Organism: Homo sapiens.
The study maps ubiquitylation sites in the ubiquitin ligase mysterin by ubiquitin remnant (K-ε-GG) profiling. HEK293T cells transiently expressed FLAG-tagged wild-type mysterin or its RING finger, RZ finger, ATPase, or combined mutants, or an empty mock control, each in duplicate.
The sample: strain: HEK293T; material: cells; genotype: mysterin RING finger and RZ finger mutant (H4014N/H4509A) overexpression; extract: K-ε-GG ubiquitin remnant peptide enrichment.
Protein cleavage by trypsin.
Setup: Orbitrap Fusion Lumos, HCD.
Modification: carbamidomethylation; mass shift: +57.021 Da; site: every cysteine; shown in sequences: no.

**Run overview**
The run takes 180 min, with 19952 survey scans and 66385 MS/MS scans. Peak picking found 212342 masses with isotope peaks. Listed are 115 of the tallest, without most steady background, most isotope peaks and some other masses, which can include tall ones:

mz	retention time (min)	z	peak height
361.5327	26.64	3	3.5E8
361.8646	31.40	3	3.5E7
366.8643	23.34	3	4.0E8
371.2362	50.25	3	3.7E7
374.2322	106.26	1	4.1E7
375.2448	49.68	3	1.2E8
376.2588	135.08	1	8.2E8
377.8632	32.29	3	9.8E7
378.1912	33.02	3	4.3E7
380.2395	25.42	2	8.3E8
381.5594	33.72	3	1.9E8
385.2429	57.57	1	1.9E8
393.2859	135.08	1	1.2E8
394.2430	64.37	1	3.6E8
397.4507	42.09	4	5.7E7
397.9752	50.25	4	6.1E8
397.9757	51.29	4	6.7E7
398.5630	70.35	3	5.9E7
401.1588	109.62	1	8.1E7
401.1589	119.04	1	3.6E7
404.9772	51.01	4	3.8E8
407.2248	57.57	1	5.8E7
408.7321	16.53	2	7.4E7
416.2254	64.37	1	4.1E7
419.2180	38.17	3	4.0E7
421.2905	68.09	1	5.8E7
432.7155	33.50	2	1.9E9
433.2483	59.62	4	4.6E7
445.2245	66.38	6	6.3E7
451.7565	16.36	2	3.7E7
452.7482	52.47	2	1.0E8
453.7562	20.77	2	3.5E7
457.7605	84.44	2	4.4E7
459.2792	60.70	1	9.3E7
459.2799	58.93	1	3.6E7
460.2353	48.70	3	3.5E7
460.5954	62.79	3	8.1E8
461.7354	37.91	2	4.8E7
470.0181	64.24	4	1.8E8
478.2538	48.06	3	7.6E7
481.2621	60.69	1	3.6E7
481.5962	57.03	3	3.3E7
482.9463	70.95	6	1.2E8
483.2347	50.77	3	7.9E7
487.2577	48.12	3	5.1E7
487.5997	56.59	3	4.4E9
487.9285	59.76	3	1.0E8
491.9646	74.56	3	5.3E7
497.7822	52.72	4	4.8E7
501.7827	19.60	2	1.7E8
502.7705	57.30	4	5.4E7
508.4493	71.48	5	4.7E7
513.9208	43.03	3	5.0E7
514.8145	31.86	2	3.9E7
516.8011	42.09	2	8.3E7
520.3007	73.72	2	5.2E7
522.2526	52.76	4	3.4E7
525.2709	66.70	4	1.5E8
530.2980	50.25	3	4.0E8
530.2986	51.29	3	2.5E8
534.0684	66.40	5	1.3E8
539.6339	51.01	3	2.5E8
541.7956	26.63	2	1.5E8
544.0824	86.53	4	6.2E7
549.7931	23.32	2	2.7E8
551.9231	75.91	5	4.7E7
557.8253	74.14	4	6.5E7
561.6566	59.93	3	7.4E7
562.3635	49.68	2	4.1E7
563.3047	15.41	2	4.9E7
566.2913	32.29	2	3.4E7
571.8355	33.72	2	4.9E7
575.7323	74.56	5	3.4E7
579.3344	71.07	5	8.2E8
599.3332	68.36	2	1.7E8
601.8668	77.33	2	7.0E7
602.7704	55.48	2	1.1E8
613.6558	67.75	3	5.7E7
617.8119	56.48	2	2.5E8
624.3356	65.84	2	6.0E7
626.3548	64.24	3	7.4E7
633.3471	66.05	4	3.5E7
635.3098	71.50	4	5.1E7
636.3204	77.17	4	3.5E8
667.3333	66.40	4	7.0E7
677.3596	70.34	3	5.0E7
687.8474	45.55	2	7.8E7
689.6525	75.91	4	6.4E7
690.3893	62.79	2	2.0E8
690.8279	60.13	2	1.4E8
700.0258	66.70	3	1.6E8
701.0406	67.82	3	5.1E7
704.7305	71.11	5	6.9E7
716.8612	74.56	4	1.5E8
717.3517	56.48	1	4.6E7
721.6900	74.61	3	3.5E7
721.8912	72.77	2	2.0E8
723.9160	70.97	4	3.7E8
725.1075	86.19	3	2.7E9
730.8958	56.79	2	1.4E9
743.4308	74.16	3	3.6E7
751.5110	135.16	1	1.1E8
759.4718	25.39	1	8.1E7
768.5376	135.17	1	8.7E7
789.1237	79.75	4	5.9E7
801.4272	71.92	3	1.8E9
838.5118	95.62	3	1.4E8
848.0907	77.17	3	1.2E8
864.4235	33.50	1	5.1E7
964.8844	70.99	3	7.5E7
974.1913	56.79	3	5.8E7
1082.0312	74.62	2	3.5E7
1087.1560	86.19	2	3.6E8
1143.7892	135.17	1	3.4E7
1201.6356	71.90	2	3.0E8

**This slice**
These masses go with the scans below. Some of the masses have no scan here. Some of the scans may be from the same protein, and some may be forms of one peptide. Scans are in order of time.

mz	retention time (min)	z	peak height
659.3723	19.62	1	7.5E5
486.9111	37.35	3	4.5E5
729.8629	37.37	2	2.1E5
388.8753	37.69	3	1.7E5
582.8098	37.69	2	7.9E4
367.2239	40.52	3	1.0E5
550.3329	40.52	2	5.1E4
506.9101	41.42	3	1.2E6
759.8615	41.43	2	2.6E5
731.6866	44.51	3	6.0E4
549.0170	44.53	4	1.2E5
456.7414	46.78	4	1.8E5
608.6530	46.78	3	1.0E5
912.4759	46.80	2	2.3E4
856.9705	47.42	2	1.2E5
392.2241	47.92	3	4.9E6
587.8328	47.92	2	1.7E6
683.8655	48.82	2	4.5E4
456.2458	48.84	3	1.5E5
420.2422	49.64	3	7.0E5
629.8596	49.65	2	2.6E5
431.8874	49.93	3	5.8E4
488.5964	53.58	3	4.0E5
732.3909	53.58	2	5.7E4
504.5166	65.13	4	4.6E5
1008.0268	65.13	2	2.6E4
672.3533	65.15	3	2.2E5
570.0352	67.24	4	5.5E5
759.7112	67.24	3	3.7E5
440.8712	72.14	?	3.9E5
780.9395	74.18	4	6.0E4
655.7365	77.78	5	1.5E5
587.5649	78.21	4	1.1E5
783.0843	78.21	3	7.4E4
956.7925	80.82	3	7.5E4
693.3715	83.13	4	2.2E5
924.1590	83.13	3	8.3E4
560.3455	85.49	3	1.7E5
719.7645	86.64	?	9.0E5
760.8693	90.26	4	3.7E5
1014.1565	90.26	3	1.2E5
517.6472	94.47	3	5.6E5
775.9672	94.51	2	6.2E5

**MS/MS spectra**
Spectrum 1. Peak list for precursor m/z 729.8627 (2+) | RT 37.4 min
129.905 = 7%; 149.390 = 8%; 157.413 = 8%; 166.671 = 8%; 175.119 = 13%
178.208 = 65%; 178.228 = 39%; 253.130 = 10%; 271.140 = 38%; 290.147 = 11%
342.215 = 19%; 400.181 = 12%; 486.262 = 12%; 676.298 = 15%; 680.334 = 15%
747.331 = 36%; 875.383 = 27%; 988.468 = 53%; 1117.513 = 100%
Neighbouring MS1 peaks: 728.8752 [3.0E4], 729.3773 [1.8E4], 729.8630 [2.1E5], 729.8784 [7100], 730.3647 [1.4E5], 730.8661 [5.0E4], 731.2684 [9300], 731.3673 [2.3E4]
Marked peaks: 175.119 [y1], 290.147 [y2], 676.298 [y5], 747.331 [y6], 875.383 [y7], 988.468 [y8], 1117.513 [y9], 680.334 [y10 2+], 342.215 [b2]
Best hit: VK(+114.04)ELQAEQEDR
ID confidence: almost certain, 99%

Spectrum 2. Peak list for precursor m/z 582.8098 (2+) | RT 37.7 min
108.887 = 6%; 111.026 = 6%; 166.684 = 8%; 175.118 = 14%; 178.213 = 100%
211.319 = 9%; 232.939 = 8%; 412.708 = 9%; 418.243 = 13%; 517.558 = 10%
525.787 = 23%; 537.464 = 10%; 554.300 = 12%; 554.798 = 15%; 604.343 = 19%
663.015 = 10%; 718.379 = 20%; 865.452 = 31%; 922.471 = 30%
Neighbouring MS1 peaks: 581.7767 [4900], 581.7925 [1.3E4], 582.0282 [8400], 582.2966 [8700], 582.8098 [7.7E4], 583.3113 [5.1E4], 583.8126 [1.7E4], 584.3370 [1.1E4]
Marked peaks: 175.118 [y1], 418.243 [y4], 604.343 [y6], 718.379 [y7], 865.452 [y8], 922.471 [y9]
Best hit: K(+114.04)GFNSVATAR
ID confidence: almost certain, 99%

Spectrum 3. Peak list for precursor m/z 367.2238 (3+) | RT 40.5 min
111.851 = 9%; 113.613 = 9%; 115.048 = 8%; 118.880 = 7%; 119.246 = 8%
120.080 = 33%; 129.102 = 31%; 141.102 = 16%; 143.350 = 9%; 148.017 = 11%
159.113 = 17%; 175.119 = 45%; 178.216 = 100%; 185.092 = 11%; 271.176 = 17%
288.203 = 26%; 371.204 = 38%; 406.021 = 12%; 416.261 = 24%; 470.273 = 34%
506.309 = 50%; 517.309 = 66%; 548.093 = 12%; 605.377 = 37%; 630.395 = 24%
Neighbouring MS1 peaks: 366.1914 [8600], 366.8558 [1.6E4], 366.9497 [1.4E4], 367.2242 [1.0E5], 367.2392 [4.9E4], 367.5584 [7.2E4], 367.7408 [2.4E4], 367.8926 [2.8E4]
Marked peaks: 175.119 [y1], 288.203 [y2], 416.261 [y3], 517.309 [y4], 630.395 [y5], 371.204 [b3], 470.273 [b4], 271.176 [y2-NH3]
Best hit: K(+114.04)GAVITQIR
ID confidence: almost certain, 99%

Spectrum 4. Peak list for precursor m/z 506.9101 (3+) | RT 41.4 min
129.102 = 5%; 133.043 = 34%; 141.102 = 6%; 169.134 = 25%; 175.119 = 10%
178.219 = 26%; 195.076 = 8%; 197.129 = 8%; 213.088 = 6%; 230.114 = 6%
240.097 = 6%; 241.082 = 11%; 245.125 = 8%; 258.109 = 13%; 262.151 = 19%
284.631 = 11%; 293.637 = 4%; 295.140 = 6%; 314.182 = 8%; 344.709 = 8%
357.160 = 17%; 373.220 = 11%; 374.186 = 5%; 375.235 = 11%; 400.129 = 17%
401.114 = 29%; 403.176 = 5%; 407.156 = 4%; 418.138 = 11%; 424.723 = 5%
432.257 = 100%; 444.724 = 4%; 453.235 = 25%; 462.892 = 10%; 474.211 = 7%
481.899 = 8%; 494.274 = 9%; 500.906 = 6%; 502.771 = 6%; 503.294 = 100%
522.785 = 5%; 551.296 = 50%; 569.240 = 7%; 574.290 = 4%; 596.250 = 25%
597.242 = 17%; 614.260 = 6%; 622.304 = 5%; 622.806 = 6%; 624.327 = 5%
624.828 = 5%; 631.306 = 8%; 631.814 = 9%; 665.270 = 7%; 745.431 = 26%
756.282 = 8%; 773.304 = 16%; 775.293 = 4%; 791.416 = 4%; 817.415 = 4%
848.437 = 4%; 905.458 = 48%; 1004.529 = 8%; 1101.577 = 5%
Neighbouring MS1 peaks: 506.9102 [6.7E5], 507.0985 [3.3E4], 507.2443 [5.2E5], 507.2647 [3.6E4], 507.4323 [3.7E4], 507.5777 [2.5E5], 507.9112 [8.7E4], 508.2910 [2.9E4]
Marked peaks: 175.119 [y1], 262.151 [y2], 375.235 [y3], 432.257 [y4], 503.294 [y5], 745.431 [y6], 373.220 [y6 2+], 905.458 [y7], 453.235 [y7 2+], 1004.529 [y8], 502.771 [y8 2+], 1101.577 [y9], 551.296 [y9 2+], 631.306 [y10 2+], 258.109 [b2], 418.138 [b3], 614.260 [b5], 245.125 [y2-NH3], 444.724 [y7-NH3 2+], 622.304 [y10-H2O 2+], 240.097 [b2-H2O], 241.082 [b2-NH3], 400.129 [b3-H2O], 401.114 [b3-NH3], 596.250 [b5-H2O], 756.282 [b6-H2O], 230.114 [a2], 500.906 [p-H2O 3+], 169.134 [int PV-CO], 197.129 [int PV], 314.182 [int K(+114.04)A], 357.160 [int CPV], 403.176 [int CK(+114.04)], 474.211 [int CK(+114.04)A], 133.043 [imm(C(cam))], 622.806 [y10-H2O 2+ isotope]
Best hit: QECPVCK(+114.04)AGISR
ID confidence: almost certain, 99%

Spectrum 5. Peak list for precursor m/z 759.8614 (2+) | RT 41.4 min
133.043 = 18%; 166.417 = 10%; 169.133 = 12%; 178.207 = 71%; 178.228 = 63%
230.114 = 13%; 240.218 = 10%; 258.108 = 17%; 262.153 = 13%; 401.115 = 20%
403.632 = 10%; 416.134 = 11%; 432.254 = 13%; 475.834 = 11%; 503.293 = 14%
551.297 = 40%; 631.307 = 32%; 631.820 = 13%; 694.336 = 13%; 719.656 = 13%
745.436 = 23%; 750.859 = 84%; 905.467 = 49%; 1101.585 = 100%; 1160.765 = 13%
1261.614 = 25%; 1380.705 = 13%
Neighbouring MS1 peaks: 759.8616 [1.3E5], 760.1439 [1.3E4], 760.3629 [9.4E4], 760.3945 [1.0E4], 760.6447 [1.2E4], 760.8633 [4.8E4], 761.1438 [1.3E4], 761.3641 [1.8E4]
Same neutral mass as scan 4, at another charge and at about the same time. Recurring here: that scan's y2, y4, y5, y6, y7, y9, y9 2+ and y10 2+.
Marked peaks: 262.153 [y2], 432.254 [y4], 503.293 [y5], 745.436 [y6], 905.467 [y7], 1101.585 [y9], 551.297 [y9 2+], 1261.614 [y10], 631.307 [y10 2+], 258.108 [b2], 401.115 [b3-NH3], 230.114 [a2], 750.859 [p-H2O 2+], 133.043 [imm(C(cam))]
Best hit: QECPVCK(+114.04)AGISR
ID confidence: almost certain, 99%

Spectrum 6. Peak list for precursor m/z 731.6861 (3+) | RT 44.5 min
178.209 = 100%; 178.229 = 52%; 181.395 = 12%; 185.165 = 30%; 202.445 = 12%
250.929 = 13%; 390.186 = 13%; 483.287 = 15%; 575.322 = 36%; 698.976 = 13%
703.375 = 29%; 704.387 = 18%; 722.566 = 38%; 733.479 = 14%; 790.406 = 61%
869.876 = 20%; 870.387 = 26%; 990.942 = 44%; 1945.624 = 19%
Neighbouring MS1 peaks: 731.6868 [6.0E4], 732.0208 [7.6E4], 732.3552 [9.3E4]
Marked peaks: 575.322 [y5], 703.375 [y7], 790.406 [y8], 869.876 [y16 2+], 990.942 [y17 2+], 185.165 [a2]
Best hit: IVK(+114.04)MNKSEDDESGAGELTR
ID confidence: highly likely, 85%

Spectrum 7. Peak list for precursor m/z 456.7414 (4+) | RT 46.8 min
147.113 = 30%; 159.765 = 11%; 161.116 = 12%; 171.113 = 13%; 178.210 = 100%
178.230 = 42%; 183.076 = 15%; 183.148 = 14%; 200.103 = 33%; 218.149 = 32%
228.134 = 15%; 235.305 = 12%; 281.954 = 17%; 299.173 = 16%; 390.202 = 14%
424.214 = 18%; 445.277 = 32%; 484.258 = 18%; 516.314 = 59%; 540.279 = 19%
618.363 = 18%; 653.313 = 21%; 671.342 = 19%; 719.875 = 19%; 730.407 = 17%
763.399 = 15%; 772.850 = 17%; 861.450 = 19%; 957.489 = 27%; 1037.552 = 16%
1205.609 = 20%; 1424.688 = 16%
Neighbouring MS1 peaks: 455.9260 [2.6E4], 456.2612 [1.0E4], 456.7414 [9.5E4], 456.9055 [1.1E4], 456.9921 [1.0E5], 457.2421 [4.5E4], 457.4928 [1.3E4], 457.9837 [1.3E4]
Marked peaks: 147.113 [y1], 218.149 [y2], 445.277 [y4], 516.314 [y5], 730.407 [y7], 861.450 [y8], 671.342 [y11 2+], 719.875 [y12 2+], 763.399 [y13 2+], 171.113 [b2], 299.173 [b3]
Best hit: VAQSPHTK(+114.04)MDVANLAK
ID confidence: almost certain, 99%

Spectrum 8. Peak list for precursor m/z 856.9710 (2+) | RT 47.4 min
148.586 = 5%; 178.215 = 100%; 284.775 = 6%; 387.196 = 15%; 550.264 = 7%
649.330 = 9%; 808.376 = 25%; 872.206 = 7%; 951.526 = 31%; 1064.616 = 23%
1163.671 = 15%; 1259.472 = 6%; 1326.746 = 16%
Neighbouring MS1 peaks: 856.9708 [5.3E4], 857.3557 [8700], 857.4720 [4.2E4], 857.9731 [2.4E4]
Marked peaks: 1163.671 [y10], 1326.746 [y11], 387.196 [b3], 550.264 [b4]
Best hit: (-17.03)-QFKYGNQLVRLAHR
ID confidence: about even, 60%

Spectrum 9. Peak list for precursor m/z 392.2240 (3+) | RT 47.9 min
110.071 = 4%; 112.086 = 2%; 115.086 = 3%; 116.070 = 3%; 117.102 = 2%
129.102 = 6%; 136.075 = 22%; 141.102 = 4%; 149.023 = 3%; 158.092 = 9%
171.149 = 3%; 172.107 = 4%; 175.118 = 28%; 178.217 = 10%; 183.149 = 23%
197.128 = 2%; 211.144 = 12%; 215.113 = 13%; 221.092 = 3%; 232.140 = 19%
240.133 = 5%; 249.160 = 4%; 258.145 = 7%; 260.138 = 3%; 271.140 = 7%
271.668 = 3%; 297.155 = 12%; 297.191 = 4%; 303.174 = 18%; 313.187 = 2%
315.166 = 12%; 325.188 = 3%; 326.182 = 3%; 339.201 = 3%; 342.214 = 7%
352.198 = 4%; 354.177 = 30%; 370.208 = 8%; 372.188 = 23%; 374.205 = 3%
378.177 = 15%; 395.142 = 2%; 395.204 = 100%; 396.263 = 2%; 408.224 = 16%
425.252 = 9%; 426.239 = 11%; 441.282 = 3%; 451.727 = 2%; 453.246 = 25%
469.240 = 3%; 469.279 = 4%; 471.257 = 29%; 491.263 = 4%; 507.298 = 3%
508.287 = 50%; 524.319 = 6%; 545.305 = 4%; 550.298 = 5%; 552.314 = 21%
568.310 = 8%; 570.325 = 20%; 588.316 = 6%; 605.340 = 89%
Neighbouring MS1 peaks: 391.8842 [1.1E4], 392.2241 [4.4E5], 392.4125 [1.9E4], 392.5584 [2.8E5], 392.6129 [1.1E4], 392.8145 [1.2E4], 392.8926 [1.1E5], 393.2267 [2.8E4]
Marked peaks: 175.118 [y1], 232.140 [y2], 395.204 [y3], 508.287 [y4], 605.340 [y5], 303.174 [y5 2+], 372.188 [b2], 471.257 [b3], 570.325 [b4], 158.092 [y1-NH3], 215.113 [y2-NH3], 378.177 [y3-NH3], 491.263 [y4-NH3], 588.316 [y5-NH3], 354.177 [b2-H2O], 453.246 [b3-H2O], 552.314 [b4-H2O], 325.188 [b5-H2O 2+], 183.149 [int PL-CO], 197.128 [int VP], 211.144 [int PL], 221.092 [int YG], 342.214 [int K(+114.04)V], 374.205 [int PLY], 441.282 [int K(+114.04)VV], 112.086 [imm(R-NH3)], 136.075 [imm(Y)]
Best hit: EK(+114.04)VVPLYGR
ID confidence: almost certain, 99%

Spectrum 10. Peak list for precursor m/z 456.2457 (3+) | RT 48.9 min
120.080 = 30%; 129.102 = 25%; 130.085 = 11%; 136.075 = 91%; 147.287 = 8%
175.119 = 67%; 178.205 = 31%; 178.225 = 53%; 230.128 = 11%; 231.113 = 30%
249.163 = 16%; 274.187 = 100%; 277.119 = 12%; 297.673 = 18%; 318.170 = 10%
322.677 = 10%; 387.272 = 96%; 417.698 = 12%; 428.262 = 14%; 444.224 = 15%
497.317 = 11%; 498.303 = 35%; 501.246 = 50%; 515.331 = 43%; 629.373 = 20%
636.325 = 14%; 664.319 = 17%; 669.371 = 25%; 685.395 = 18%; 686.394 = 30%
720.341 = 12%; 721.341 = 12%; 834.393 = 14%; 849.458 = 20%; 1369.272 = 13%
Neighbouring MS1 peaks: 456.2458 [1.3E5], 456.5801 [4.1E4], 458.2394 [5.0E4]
Marked peaks: 175.119 [y1], 274.187 [y2], 387.272 [y3], 515.331 [y4], 629.373 [y5], 686.394 [y6], 849.458 [y7], 497.317 [y4-H2O], 498.303 [y4-NH3], 669.371 [y6-NH3], 501.246 [b3-NH3], 720.341 [b5-H2O], 834.393 [b6-H2O], 417.698 [b6-H2O 2+], 120.080 [imm(F)], 136.075 [imm(Y)]
Best hit: QFK(+114.04)YGNQLVR
ID confidence: almost certain, 99%

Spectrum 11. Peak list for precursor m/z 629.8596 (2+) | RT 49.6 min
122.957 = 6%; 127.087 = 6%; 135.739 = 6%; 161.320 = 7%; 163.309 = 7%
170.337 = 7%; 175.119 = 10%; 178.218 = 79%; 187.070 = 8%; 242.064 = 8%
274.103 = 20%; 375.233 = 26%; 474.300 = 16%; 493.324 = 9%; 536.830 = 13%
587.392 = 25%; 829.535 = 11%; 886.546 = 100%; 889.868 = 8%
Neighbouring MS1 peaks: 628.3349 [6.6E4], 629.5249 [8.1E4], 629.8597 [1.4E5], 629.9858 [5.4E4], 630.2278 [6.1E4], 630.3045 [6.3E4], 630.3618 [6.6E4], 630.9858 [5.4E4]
Marked peaks: 175.119 [y1], 375.233 [y3], 474.300 [y4], 587.392 [y5], 829.535 [y6], 886.546 [y7], 536.830 [y9 2+], 187.070 [b2], 274.103 [b3]
Best hit: ADSVGK(+114.04)LVTVR
ID confidence: almost certain, 99%

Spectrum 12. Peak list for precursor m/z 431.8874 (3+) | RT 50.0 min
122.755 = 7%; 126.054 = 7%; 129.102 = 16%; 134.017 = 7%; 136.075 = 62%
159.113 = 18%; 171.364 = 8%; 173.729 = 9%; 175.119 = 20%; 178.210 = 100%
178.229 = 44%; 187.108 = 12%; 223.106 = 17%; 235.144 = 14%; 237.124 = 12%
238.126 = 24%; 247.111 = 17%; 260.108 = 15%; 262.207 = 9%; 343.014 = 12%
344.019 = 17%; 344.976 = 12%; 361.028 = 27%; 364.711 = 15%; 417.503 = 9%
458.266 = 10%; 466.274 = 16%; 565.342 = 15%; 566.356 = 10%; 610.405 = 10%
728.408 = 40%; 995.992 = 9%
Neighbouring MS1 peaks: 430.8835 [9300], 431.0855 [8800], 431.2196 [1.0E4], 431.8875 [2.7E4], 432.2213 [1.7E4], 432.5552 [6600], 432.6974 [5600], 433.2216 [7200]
Marked peaks: no ion series assigned
Best hit: unknown

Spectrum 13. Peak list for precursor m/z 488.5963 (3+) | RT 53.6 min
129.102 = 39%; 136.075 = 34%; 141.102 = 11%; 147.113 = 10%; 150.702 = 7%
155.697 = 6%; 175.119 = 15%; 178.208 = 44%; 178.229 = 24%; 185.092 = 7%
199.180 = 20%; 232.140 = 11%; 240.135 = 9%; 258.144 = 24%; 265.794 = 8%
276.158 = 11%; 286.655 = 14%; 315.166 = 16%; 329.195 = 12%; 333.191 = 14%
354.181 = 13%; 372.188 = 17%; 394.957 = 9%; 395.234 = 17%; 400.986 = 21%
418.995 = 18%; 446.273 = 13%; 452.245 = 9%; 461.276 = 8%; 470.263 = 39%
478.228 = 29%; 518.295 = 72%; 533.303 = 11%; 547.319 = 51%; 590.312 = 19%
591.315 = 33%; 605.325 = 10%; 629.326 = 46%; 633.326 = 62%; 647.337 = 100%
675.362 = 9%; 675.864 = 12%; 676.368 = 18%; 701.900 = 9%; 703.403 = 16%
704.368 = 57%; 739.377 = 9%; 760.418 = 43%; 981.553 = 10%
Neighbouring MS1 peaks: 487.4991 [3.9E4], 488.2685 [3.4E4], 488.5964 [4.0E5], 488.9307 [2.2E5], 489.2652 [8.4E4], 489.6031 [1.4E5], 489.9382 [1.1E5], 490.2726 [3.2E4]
Marked peaks: 147.113 [y1], 276.158 [y2], 518.295 [y3], 647.337 [y4], 760.418 [y5], 675.864 [y10 2+], 470.263 [b4], 633.326 [b5], 704.368 [b6], 129.102 [y1-H2O], 258.144 [y2-H2O], 629.326 [y4-H2O], 315.166 [y4-H2O 2+], 452.245 [b4-H2O], 676.368 [a6], 354.181 [int EK(+114.04)-H2O], 372.188 [int EK(+114.04)], 478.228 [int KDYA], 136.075 [imm(Y)]
Best hit: (+42.01)-ALKDYALEK(+114.04)EK
ID confidence: almost certain, 99%

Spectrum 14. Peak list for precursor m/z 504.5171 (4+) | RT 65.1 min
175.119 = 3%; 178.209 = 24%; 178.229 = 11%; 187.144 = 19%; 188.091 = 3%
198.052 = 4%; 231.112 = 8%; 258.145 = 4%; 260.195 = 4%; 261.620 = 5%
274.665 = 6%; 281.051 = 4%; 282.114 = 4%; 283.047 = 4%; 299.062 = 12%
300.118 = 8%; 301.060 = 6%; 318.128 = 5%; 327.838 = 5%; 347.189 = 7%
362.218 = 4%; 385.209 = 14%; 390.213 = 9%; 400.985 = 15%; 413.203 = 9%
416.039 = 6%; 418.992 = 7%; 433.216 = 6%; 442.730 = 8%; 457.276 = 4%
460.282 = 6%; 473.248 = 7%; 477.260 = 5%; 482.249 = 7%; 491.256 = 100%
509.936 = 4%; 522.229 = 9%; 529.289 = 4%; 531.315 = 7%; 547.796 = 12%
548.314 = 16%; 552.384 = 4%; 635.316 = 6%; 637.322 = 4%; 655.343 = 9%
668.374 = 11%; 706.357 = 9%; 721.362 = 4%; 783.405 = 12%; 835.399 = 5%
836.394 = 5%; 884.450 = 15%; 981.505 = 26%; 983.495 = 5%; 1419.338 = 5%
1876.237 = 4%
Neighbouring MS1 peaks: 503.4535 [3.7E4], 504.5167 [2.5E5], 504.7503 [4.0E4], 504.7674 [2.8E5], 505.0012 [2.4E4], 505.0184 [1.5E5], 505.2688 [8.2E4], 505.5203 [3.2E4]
Marked peaks: 347.189 [y3], 460.282 [y4], 531.315 [y5], 668.374 [y6], 783.405 [y7], 884.450 [y8], 442.730 [y8 2+], 981.505 [y9], 491.256 [y9 2+], 327.838 [y9 3+], 547.796 [y10 2+], 318.128 [b3], 258.145 [y2-H2O], 482.249 [y9-H2O 2+], 300.118 [b3-H2O], 413.203 [b4-H2O], 655.343 [b5-H2O], 362.218 [int K(+114.04)F-CO], 385.209 [int ALAE], 390.213 [int K(+114.04)F], 457.276 [int TIK(+114.04)], 522.229 [int PTDHA], 635.316 [int PTDHAL]
Best hit: ESTIK(+114.04)FTLPTDHALAEK
ID confidence: almost certain, 99%

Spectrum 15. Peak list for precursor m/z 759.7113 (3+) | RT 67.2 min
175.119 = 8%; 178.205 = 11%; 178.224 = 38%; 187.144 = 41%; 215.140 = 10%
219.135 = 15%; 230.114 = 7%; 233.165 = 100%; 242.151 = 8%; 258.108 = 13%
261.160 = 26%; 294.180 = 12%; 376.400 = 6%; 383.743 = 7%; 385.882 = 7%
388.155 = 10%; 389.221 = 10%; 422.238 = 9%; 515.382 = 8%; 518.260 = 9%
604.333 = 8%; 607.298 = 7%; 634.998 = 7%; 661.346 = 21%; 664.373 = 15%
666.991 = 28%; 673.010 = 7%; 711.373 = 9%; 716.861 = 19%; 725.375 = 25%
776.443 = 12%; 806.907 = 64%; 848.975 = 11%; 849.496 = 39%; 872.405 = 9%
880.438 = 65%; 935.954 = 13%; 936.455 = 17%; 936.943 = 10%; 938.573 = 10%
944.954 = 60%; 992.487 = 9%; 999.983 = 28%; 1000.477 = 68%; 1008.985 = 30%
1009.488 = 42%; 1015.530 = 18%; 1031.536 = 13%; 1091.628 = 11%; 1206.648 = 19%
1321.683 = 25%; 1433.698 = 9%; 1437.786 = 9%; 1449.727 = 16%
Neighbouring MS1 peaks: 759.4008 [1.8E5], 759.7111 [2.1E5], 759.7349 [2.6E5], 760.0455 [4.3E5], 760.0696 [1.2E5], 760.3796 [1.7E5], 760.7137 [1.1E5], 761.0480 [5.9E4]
Marked peaks: 294.180 [y2], 422.238 [y3], 664.373 [y4], 849.496 [y6], 1091.628 [y8], 1206.648 [y9], 1321.683 [y10], 661.346 [y10 2+], 1449.727 [y11], 725.375 [y11 2+], 806.907 [y12 2+], 880.438 [y13 2+], 944.954 [y14 2+], 1008.985 [y15 2+], 261.160 [b2], 389.221 [b3], 518.260 [b4], 992.487 [b15 2+], 716.861 [y11-NH3 2+], 935.954 [y14-H2O 2+], 936.455 [y14-NH3 2+], 999.983 [y15-H2O 2+], 1000.477 [y15-NH3 2+], 233.165 [a2], 230.114 [int QE-CO], 242.151 [int LQ], 258.108 [int QE], 1009.488 [y15 2+ isotope]
Best hit: FLQEFYQDDELGKK(+114.04)QFK
ID confidence: highly likely, 90%
Other possibilities: FLQEFYQDDELGK(+114.04)KQFK (less likely, 10%)
Positional isomers that this scan does not fully resolve.

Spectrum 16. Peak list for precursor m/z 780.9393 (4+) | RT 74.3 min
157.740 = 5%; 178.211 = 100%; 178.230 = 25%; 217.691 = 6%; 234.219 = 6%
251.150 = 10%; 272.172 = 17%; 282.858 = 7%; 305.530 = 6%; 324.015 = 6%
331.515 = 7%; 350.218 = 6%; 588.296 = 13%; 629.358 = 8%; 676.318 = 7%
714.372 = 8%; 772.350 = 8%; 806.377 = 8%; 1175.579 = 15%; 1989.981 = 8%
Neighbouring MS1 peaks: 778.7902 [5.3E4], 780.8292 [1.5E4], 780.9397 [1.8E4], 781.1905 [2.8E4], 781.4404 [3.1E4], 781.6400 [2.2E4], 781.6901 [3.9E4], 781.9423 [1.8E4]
Marked peaks: 1175.579 [y10], 588.296 [y10 2+], 251.150 [b2], 350.218 [b3]
Best hit: IHVILAQK(+114.04)LQHINPLLPACLNKEESK
ID confidence: about even, 60%

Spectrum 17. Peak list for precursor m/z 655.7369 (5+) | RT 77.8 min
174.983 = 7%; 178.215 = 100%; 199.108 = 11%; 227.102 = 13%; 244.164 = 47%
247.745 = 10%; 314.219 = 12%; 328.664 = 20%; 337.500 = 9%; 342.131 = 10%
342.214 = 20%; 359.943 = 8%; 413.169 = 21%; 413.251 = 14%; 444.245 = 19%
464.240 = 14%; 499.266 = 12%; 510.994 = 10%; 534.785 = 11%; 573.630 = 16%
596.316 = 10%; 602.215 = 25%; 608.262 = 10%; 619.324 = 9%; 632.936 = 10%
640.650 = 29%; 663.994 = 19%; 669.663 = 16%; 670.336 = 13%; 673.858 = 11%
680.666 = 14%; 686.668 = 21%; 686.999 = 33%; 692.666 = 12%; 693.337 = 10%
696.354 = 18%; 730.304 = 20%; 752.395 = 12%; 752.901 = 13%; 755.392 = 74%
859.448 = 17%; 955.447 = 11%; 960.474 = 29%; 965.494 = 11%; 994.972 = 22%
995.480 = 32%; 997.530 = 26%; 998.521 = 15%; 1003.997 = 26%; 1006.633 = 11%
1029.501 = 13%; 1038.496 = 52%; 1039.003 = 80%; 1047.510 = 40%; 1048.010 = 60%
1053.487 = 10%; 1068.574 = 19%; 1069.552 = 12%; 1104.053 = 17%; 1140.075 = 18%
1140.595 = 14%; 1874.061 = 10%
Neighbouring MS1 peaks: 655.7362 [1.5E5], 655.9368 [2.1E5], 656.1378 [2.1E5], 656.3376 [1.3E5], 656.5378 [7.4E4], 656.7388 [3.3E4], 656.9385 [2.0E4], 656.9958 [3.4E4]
Marked peaks: 244.164 [y2], 444.245 [y4], 328.664 [y6 2+], 755.392 [y7], 997.530 [y8], 499.266 [y8 2+], 1068.574 [y9], 534.785 [y9 2+], 227.102 [b2], 602.215 [b5], 730.304 [b6], 464.240 [b12 3+], 752.395 [b13 2+], 859.448 [b15 2+], 960.474 [b17 2+], 640.650 [b17 3+], 1003.997 [b18 2+], 669.663 [b18 3+], 1047.510 [b19 2+], 1104.053 [b20 2+], 994.972 [b18-H2O 2+], 995.480 [b18-NH3 2+], 1038.496 [b19-H2O 2+], 1039.003 [b19-NH3 2+], 199.108 [a2], 314.219 [int K(+114.04)V-CO], 342.131 [int PDE], 342.214 [int K(+114.04)V], 413.169 [int PDEA], 413.251 [int AK(+114.04)V], 752.901 [b13 2+ isotope], 1048.010 [b19 2+ isotope]
Best hit: PEEMDKPLISLHLVDSDSSLAK(+114.04)VPDEAPK
ID confidence: almost certain, 99%

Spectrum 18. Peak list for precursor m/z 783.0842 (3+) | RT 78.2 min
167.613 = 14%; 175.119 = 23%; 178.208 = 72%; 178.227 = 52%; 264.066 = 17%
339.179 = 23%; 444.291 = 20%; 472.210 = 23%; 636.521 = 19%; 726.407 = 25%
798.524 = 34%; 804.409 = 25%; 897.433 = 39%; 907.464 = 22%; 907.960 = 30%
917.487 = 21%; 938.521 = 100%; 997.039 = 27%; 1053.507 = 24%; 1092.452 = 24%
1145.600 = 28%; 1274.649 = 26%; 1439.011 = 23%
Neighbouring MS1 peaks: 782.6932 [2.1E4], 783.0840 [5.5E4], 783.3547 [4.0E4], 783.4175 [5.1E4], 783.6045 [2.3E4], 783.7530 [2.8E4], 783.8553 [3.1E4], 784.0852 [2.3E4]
Marked peaks: 175.119 [y1], 444.291 [y4], 798.524 [y7], 938.521 [y17 2+], 472.210 [b3], 897.433 [b7], 339.179 [b2-H2O]
Best hit: K(+114.04)NDPQSITADDLHQLLVVAR
ID confidence: highly likely, 90%

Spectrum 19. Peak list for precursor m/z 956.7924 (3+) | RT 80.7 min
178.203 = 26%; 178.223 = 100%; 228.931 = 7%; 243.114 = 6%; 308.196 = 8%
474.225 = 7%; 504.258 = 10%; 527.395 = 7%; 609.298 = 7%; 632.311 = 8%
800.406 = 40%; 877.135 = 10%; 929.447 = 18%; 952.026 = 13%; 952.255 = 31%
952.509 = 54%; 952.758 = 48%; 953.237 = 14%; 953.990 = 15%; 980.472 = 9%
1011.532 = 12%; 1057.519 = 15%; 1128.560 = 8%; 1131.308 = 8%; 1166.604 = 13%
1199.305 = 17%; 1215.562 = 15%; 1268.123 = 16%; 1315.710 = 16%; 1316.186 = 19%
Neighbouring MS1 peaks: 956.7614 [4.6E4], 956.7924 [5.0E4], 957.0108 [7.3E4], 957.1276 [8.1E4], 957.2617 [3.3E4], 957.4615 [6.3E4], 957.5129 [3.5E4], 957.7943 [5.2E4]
Marked peaks: 504.258 [y4], 632.311 [y6], 800.406 [y8], 929.447 [y9], 1057.519 [y10], 1128.560 [y11], 1215.562 [y12], 1268.123 [y23 2+], 308.196 [int PPL]
Best hit: DAFPPLPEK(+114.04)AACLESAQEPAGAWGNK
ID confidence: highly likely, 90%

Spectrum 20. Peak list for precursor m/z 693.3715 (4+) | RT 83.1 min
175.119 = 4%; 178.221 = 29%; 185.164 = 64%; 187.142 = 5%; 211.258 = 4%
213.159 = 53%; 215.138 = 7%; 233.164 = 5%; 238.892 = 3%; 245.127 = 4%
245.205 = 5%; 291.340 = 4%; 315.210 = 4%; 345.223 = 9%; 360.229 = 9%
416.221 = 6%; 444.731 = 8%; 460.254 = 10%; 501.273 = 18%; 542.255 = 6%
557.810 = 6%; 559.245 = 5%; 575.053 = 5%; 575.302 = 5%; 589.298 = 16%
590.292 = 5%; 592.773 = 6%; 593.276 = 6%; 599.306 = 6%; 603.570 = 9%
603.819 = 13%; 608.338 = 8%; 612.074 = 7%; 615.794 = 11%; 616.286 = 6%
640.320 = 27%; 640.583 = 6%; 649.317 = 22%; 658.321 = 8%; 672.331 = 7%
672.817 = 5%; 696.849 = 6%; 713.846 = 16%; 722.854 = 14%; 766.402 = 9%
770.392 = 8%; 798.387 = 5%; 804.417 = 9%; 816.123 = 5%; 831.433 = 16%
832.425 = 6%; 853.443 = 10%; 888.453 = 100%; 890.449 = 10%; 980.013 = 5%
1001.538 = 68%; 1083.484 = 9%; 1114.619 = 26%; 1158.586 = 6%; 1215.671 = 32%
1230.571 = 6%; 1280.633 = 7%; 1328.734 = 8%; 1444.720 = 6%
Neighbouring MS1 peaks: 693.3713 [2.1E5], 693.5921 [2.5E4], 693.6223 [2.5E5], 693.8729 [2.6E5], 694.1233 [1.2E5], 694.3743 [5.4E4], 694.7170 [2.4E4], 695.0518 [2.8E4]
Marked peaks: 175.119 [y1], 345.223 [y3], 460.254 [y4], 589.298 [y5], 831.433 [y6], 416.221 [y6 2+], 888.453 [y7], 444.731 [y7 2+], 1001.538 [y8], 501.273 [y8 2+], 1114.619 [y9], 557.810 [y9 2+], 1215.671 [y10], 608.338 [y10 2+], 1328.734 [y11], 804.417 [y21 3+], 603.570 [y21 4+], 853.443 [y22 3+], 213.159 [b2], 360.229 [b3], 185.164 [a2], 187.142 [int IT-CO], 215.138 [int IT], 245.127 [int FP], 603.819 [y21 4+ isotope]
Best hit: VIFPAAEDKDQDLITIIGK(+114.04)EDAVR
ID confidence: almost certain, 99%

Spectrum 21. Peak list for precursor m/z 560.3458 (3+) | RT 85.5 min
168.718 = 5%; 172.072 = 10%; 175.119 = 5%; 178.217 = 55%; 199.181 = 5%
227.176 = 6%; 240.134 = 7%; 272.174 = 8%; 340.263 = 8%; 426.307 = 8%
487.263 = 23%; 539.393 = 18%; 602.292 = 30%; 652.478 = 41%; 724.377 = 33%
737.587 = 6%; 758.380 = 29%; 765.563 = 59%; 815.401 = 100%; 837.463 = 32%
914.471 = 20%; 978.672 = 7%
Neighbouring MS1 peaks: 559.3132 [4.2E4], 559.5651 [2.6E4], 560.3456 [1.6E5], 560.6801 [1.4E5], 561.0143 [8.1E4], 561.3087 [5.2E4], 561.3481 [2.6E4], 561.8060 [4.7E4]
Marked peaks: 175.119 [y1], 272.174 [y2], 487.263 [y4], 602.292 [y5], 758.380 [y7], 815.401 [y8], 914.471 [y9], 426.307 [b4], 539.393 [b5], 652.478 [b6], 765.563 [b7], 978.672 [b10], 199.181 [int LL-CO], 227.176 [int LL], 340.263 [int LLL]
Best hit: KALLLLLVGGVDQSPR
ID confidence: almost certain, 99%

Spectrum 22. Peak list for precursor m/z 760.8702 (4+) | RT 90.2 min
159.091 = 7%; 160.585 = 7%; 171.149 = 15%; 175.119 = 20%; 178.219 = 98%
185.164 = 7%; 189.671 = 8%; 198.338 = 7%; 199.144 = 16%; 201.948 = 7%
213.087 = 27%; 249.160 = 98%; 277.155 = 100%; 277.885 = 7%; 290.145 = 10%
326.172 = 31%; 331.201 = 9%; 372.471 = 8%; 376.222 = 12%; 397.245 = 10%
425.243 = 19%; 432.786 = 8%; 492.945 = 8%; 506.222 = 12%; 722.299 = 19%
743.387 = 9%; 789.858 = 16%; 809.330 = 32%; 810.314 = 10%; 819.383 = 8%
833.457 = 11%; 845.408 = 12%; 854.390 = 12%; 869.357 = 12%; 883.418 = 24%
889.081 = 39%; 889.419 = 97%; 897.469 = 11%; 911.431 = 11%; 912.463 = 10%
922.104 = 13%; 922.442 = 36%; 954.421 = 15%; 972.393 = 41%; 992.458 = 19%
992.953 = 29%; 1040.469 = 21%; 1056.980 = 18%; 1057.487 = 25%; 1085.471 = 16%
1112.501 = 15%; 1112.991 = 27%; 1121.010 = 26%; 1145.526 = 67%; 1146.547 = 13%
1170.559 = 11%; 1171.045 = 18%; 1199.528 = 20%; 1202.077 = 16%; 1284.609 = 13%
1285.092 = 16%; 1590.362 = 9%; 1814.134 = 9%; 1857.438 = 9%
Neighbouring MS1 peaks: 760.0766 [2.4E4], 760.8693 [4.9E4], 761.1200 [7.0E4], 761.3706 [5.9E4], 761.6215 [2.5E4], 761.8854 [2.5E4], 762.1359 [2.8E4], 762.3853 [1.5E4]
Marked peaks: 175.119 [y1], 290.145 [y2], 506.222 [y4], 722.299 [y6], 809.330 [y7], 972.393 [y8], 1085.471 [y9], 1199.528 [y10], 789.858 [y12 2+], 854.390 [y13 2+], 992.458 [y15 2+], 1056.980 [y16 2+], 1121.010 [y17 2+], 1170.559 [y18 2+], 1284.609 [y20 2+], 889.081 [y21 3+], 922.104 [y22 3+], 277.155 [b2], 376.222 [b3], 1112.501 [y17-NH3 2+], 912.463 [b14-H2O 2+], 249.160 [a2], 213.087 [int PD], 326.172 [int PDL], 425.243 [int LVPD], 889.419 [y21 3+ isotope], 922.442 [y22 3+ isotope], 992.953 [y15 2+ isotope], 1057.487 [y16 2+ isotope]
Best hit: YLVPDLVQEYIEK(+114.04)HNLYSSESEDR
ID confidence: almost certain, 99%

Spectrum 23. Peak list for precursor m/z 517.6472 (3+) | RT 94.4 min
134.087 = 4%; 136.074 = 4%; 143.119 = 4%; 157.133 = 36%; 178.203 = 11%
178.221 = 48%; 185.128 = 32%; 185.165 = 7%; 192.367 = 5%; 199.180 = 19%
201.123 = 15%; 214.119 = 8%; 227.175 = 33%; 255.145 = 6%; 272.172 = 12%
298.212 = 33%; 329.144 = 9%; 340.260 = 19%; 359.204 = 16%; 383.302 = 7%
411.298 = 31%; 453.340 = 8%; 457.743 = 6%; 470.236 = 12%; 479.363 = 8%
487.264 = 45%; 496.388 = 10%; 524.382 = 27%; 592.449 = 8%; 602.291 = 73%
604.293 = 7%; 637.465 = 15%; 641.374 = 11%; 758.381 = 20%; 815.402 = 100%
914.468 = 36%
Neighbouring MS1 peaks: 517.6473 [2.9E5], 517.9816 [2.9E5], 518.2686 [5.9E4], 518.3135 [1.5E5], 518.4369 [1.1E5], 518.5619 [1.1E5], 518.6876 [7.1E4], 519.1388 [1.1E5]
Against scan 21, the neutral mass is about 128.10 Da lighter. Recurring here: scan 21's y2, y4, y5, y7, y8 and y9. Moved by the same mass: scan 21's b4 to 298.212 (b3 here), b5 to 411.298 (b4 here), b6 to 524.382 (b5 here), b7 to 637.465 (b6 here).
Marked peaks: 272.172 [y2], 359.204 [y3], 487.264 [y4], 602.291 [y5], 758.381 [y7], 815.402 [y8], 914.468 [y9], 457.743 [y9 2+], 185.128 [b2], 298.212 [b3], 411.298 [b4], 524.382 [b5], 637.465 [b6], 255.145 [y2-NH3], 470.236 [y4-NH3], 157.133 [a2], 383.302 [a4], 496.388 [a5], 199.180 [int LL-CO], 214.119 [int VGG], 227.175 [int LL], 329.144 [int GGVD], 340.260 [int LLL]
Best hit: ALLLLLVGGVDQSPR
ID confidence: almost certain, 99%

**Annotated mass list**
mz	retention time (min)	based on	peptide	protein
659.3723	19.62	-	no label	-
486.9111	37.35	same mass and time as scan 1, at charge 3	VK(+114.04)ELQAEQEDR	HDLBP
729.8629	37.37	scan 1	VK(+114.04)ELQAEQEDR	HDLBP
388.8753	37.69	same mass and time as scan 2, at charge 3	K(+114.04)GFNSVATAR	EPHX1
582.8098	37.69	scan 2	K(+114.04)GFNSVATAR	EPHX1
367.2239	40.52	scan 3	K(+114.04)GAVITQIR	HDLBP
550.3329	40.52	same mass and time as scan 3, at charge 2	K(+114.04)GAVITQIR	HDLBP
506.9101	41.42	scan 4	QECPVCK(+114.04)AGISR	RNF5
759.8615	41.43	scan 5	QECPVCK(+114.04)AGISR	RNF5
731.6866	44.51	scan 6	IVK(+114.04)MNKSEDDESGAGELTR	MCM7
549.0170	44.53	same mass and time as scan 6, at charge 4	IVK(+114.04)MNKSEDDESGAGELTR	MCM7
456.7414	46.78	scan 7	VAQSPHTK(+114.04)MDVANLAK	RACGAP1
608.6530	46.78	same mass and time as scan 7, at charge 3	VAQSPHTK(+114.04)MDVANLAK	RACGAP1
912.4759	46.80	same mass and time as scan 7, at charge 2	VAQSPHTK(+114.04)MDVANLAK	RACGAP1
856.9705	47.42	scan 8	(-17.03)-QFKYGNQLVRLAHR (uncertain)	MCM7, if the peptide is right
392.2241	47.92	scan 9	EK(+114.04)VVPLYGR	RNF5
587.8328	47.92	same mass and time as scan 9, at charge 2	EK(+114.04)VVPLYGR	RNF5
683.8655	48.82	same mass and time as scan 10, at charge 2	QFK(+114.04)YGNQLVR	MCM7
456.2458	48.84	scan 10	QFK(+114.04)YGNQLVR	MCM7
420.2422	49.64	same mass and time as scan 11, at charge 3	ADSVGK(+114.04)LVTVR	MCM7
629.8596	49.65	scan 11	ADSVGK(+114.04)LVTVR	MCM7
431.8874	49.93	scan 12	no label	-
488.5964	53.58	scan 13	(+42.01)-ALKDYALEK(+114.04)EK	MCM7
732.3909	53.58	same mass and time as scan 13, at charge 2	(+42.01)-ALKDYALEK(+114.04)EK	MCM7
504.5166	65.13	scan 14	ESTIK(+114.04)FTLPTDHALAEK	STEAP3
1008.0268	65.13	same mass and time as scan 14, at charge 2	ESTIK(+114.04)FTLPTDHALAEK	STEAP3
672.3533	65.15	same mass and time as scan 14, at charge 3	ESTIK(+114.04)FTLPTDHALAEK	STEAP3
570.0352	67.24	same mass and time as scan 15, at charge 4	FLQEFYQDDELGKK(+114.04)QFK (site uncertain)	MCM7
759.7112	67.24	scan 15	FLQEFYQDDELGKK(+114.04)QFK (site uncertain)	MCM7
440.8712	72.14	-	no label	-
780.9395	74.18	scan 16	IHVILAQK(+114.04)LQHINPLLPACLNKEESK (uncertain)	MCMBP, if the peptide is right
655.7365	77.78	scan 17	PEEMDKPLISLHLVDSDSSLAK(+114.04)VPDEAPK	STEAP3
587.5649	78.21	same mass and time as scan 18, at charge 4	K(+114.04)NDPQSITADDLHQLLVVAR	MCMBP
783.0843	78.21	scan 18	K(+114.04)NDPQSITADDLHQLLVVAR	MCMBP
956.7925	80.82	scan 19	DAFPPLPEK(+114.04)AACLESAQEPAGAWGNK	HDLBP
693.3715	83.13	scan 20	VIFPAAEDKDQDLITIIGK(+114.04)EDAVR	HDLBP
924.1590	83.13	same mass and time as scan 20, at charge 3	VIFPAAEDKDQDLITIIGK(+114.04)EDAVR	HDLBP
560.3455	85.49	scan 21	KALLLLLVGGVDQSPR	MCM7
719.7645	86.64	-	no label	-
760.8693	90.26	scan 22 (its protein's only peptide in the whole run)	YLVPDLVQEYIEK(+114.04)HNLYSSESEDR	NMNAT1 (rests on one peptide)
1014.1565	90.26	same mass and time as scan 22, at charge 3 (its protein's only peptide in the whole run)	YLVPDLVQEYIEK(+114.04)HNLYSSESEDR	NMNAT1 (rests on one peptide)
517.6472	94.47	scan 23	ALLLLLVGGVDQSPR	MCM7
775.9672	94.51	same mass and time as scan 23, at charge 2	ALLLLLVGGVDQSPR	MCM7

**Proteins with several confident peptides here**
- Scans 1, 3, 19 and 20: 4 peptides of Vigilin (HDLBP, Q00341). These scans cover residues 42-67, 761-784, 1038-1048 and 1071-1079 of its 1268 residues.
- Scans 4, 5 and 9: 2 peptides of E3 ubiquitin-protein ligase RNF5 (RNF5, Q99942). These scans cover residues 62-82 of its 180 residues.
- Scans 6, 10, 11, 13, 15, 21 and 23: 7 peptides of DNA replication licensing factor MCM7 (MCM7, P33993). These scans cover residues 2-12, 16-39, 154-164, 303-321 and 352-367 of its 719 residues. Scan 8 may belong here too.
- Scans 14 and 17: 2 peptides of Metalloreductase STEAP3 (STEAP3, Q658P3). These scans cover residues 2-30 and 468-484 of its 488 residues.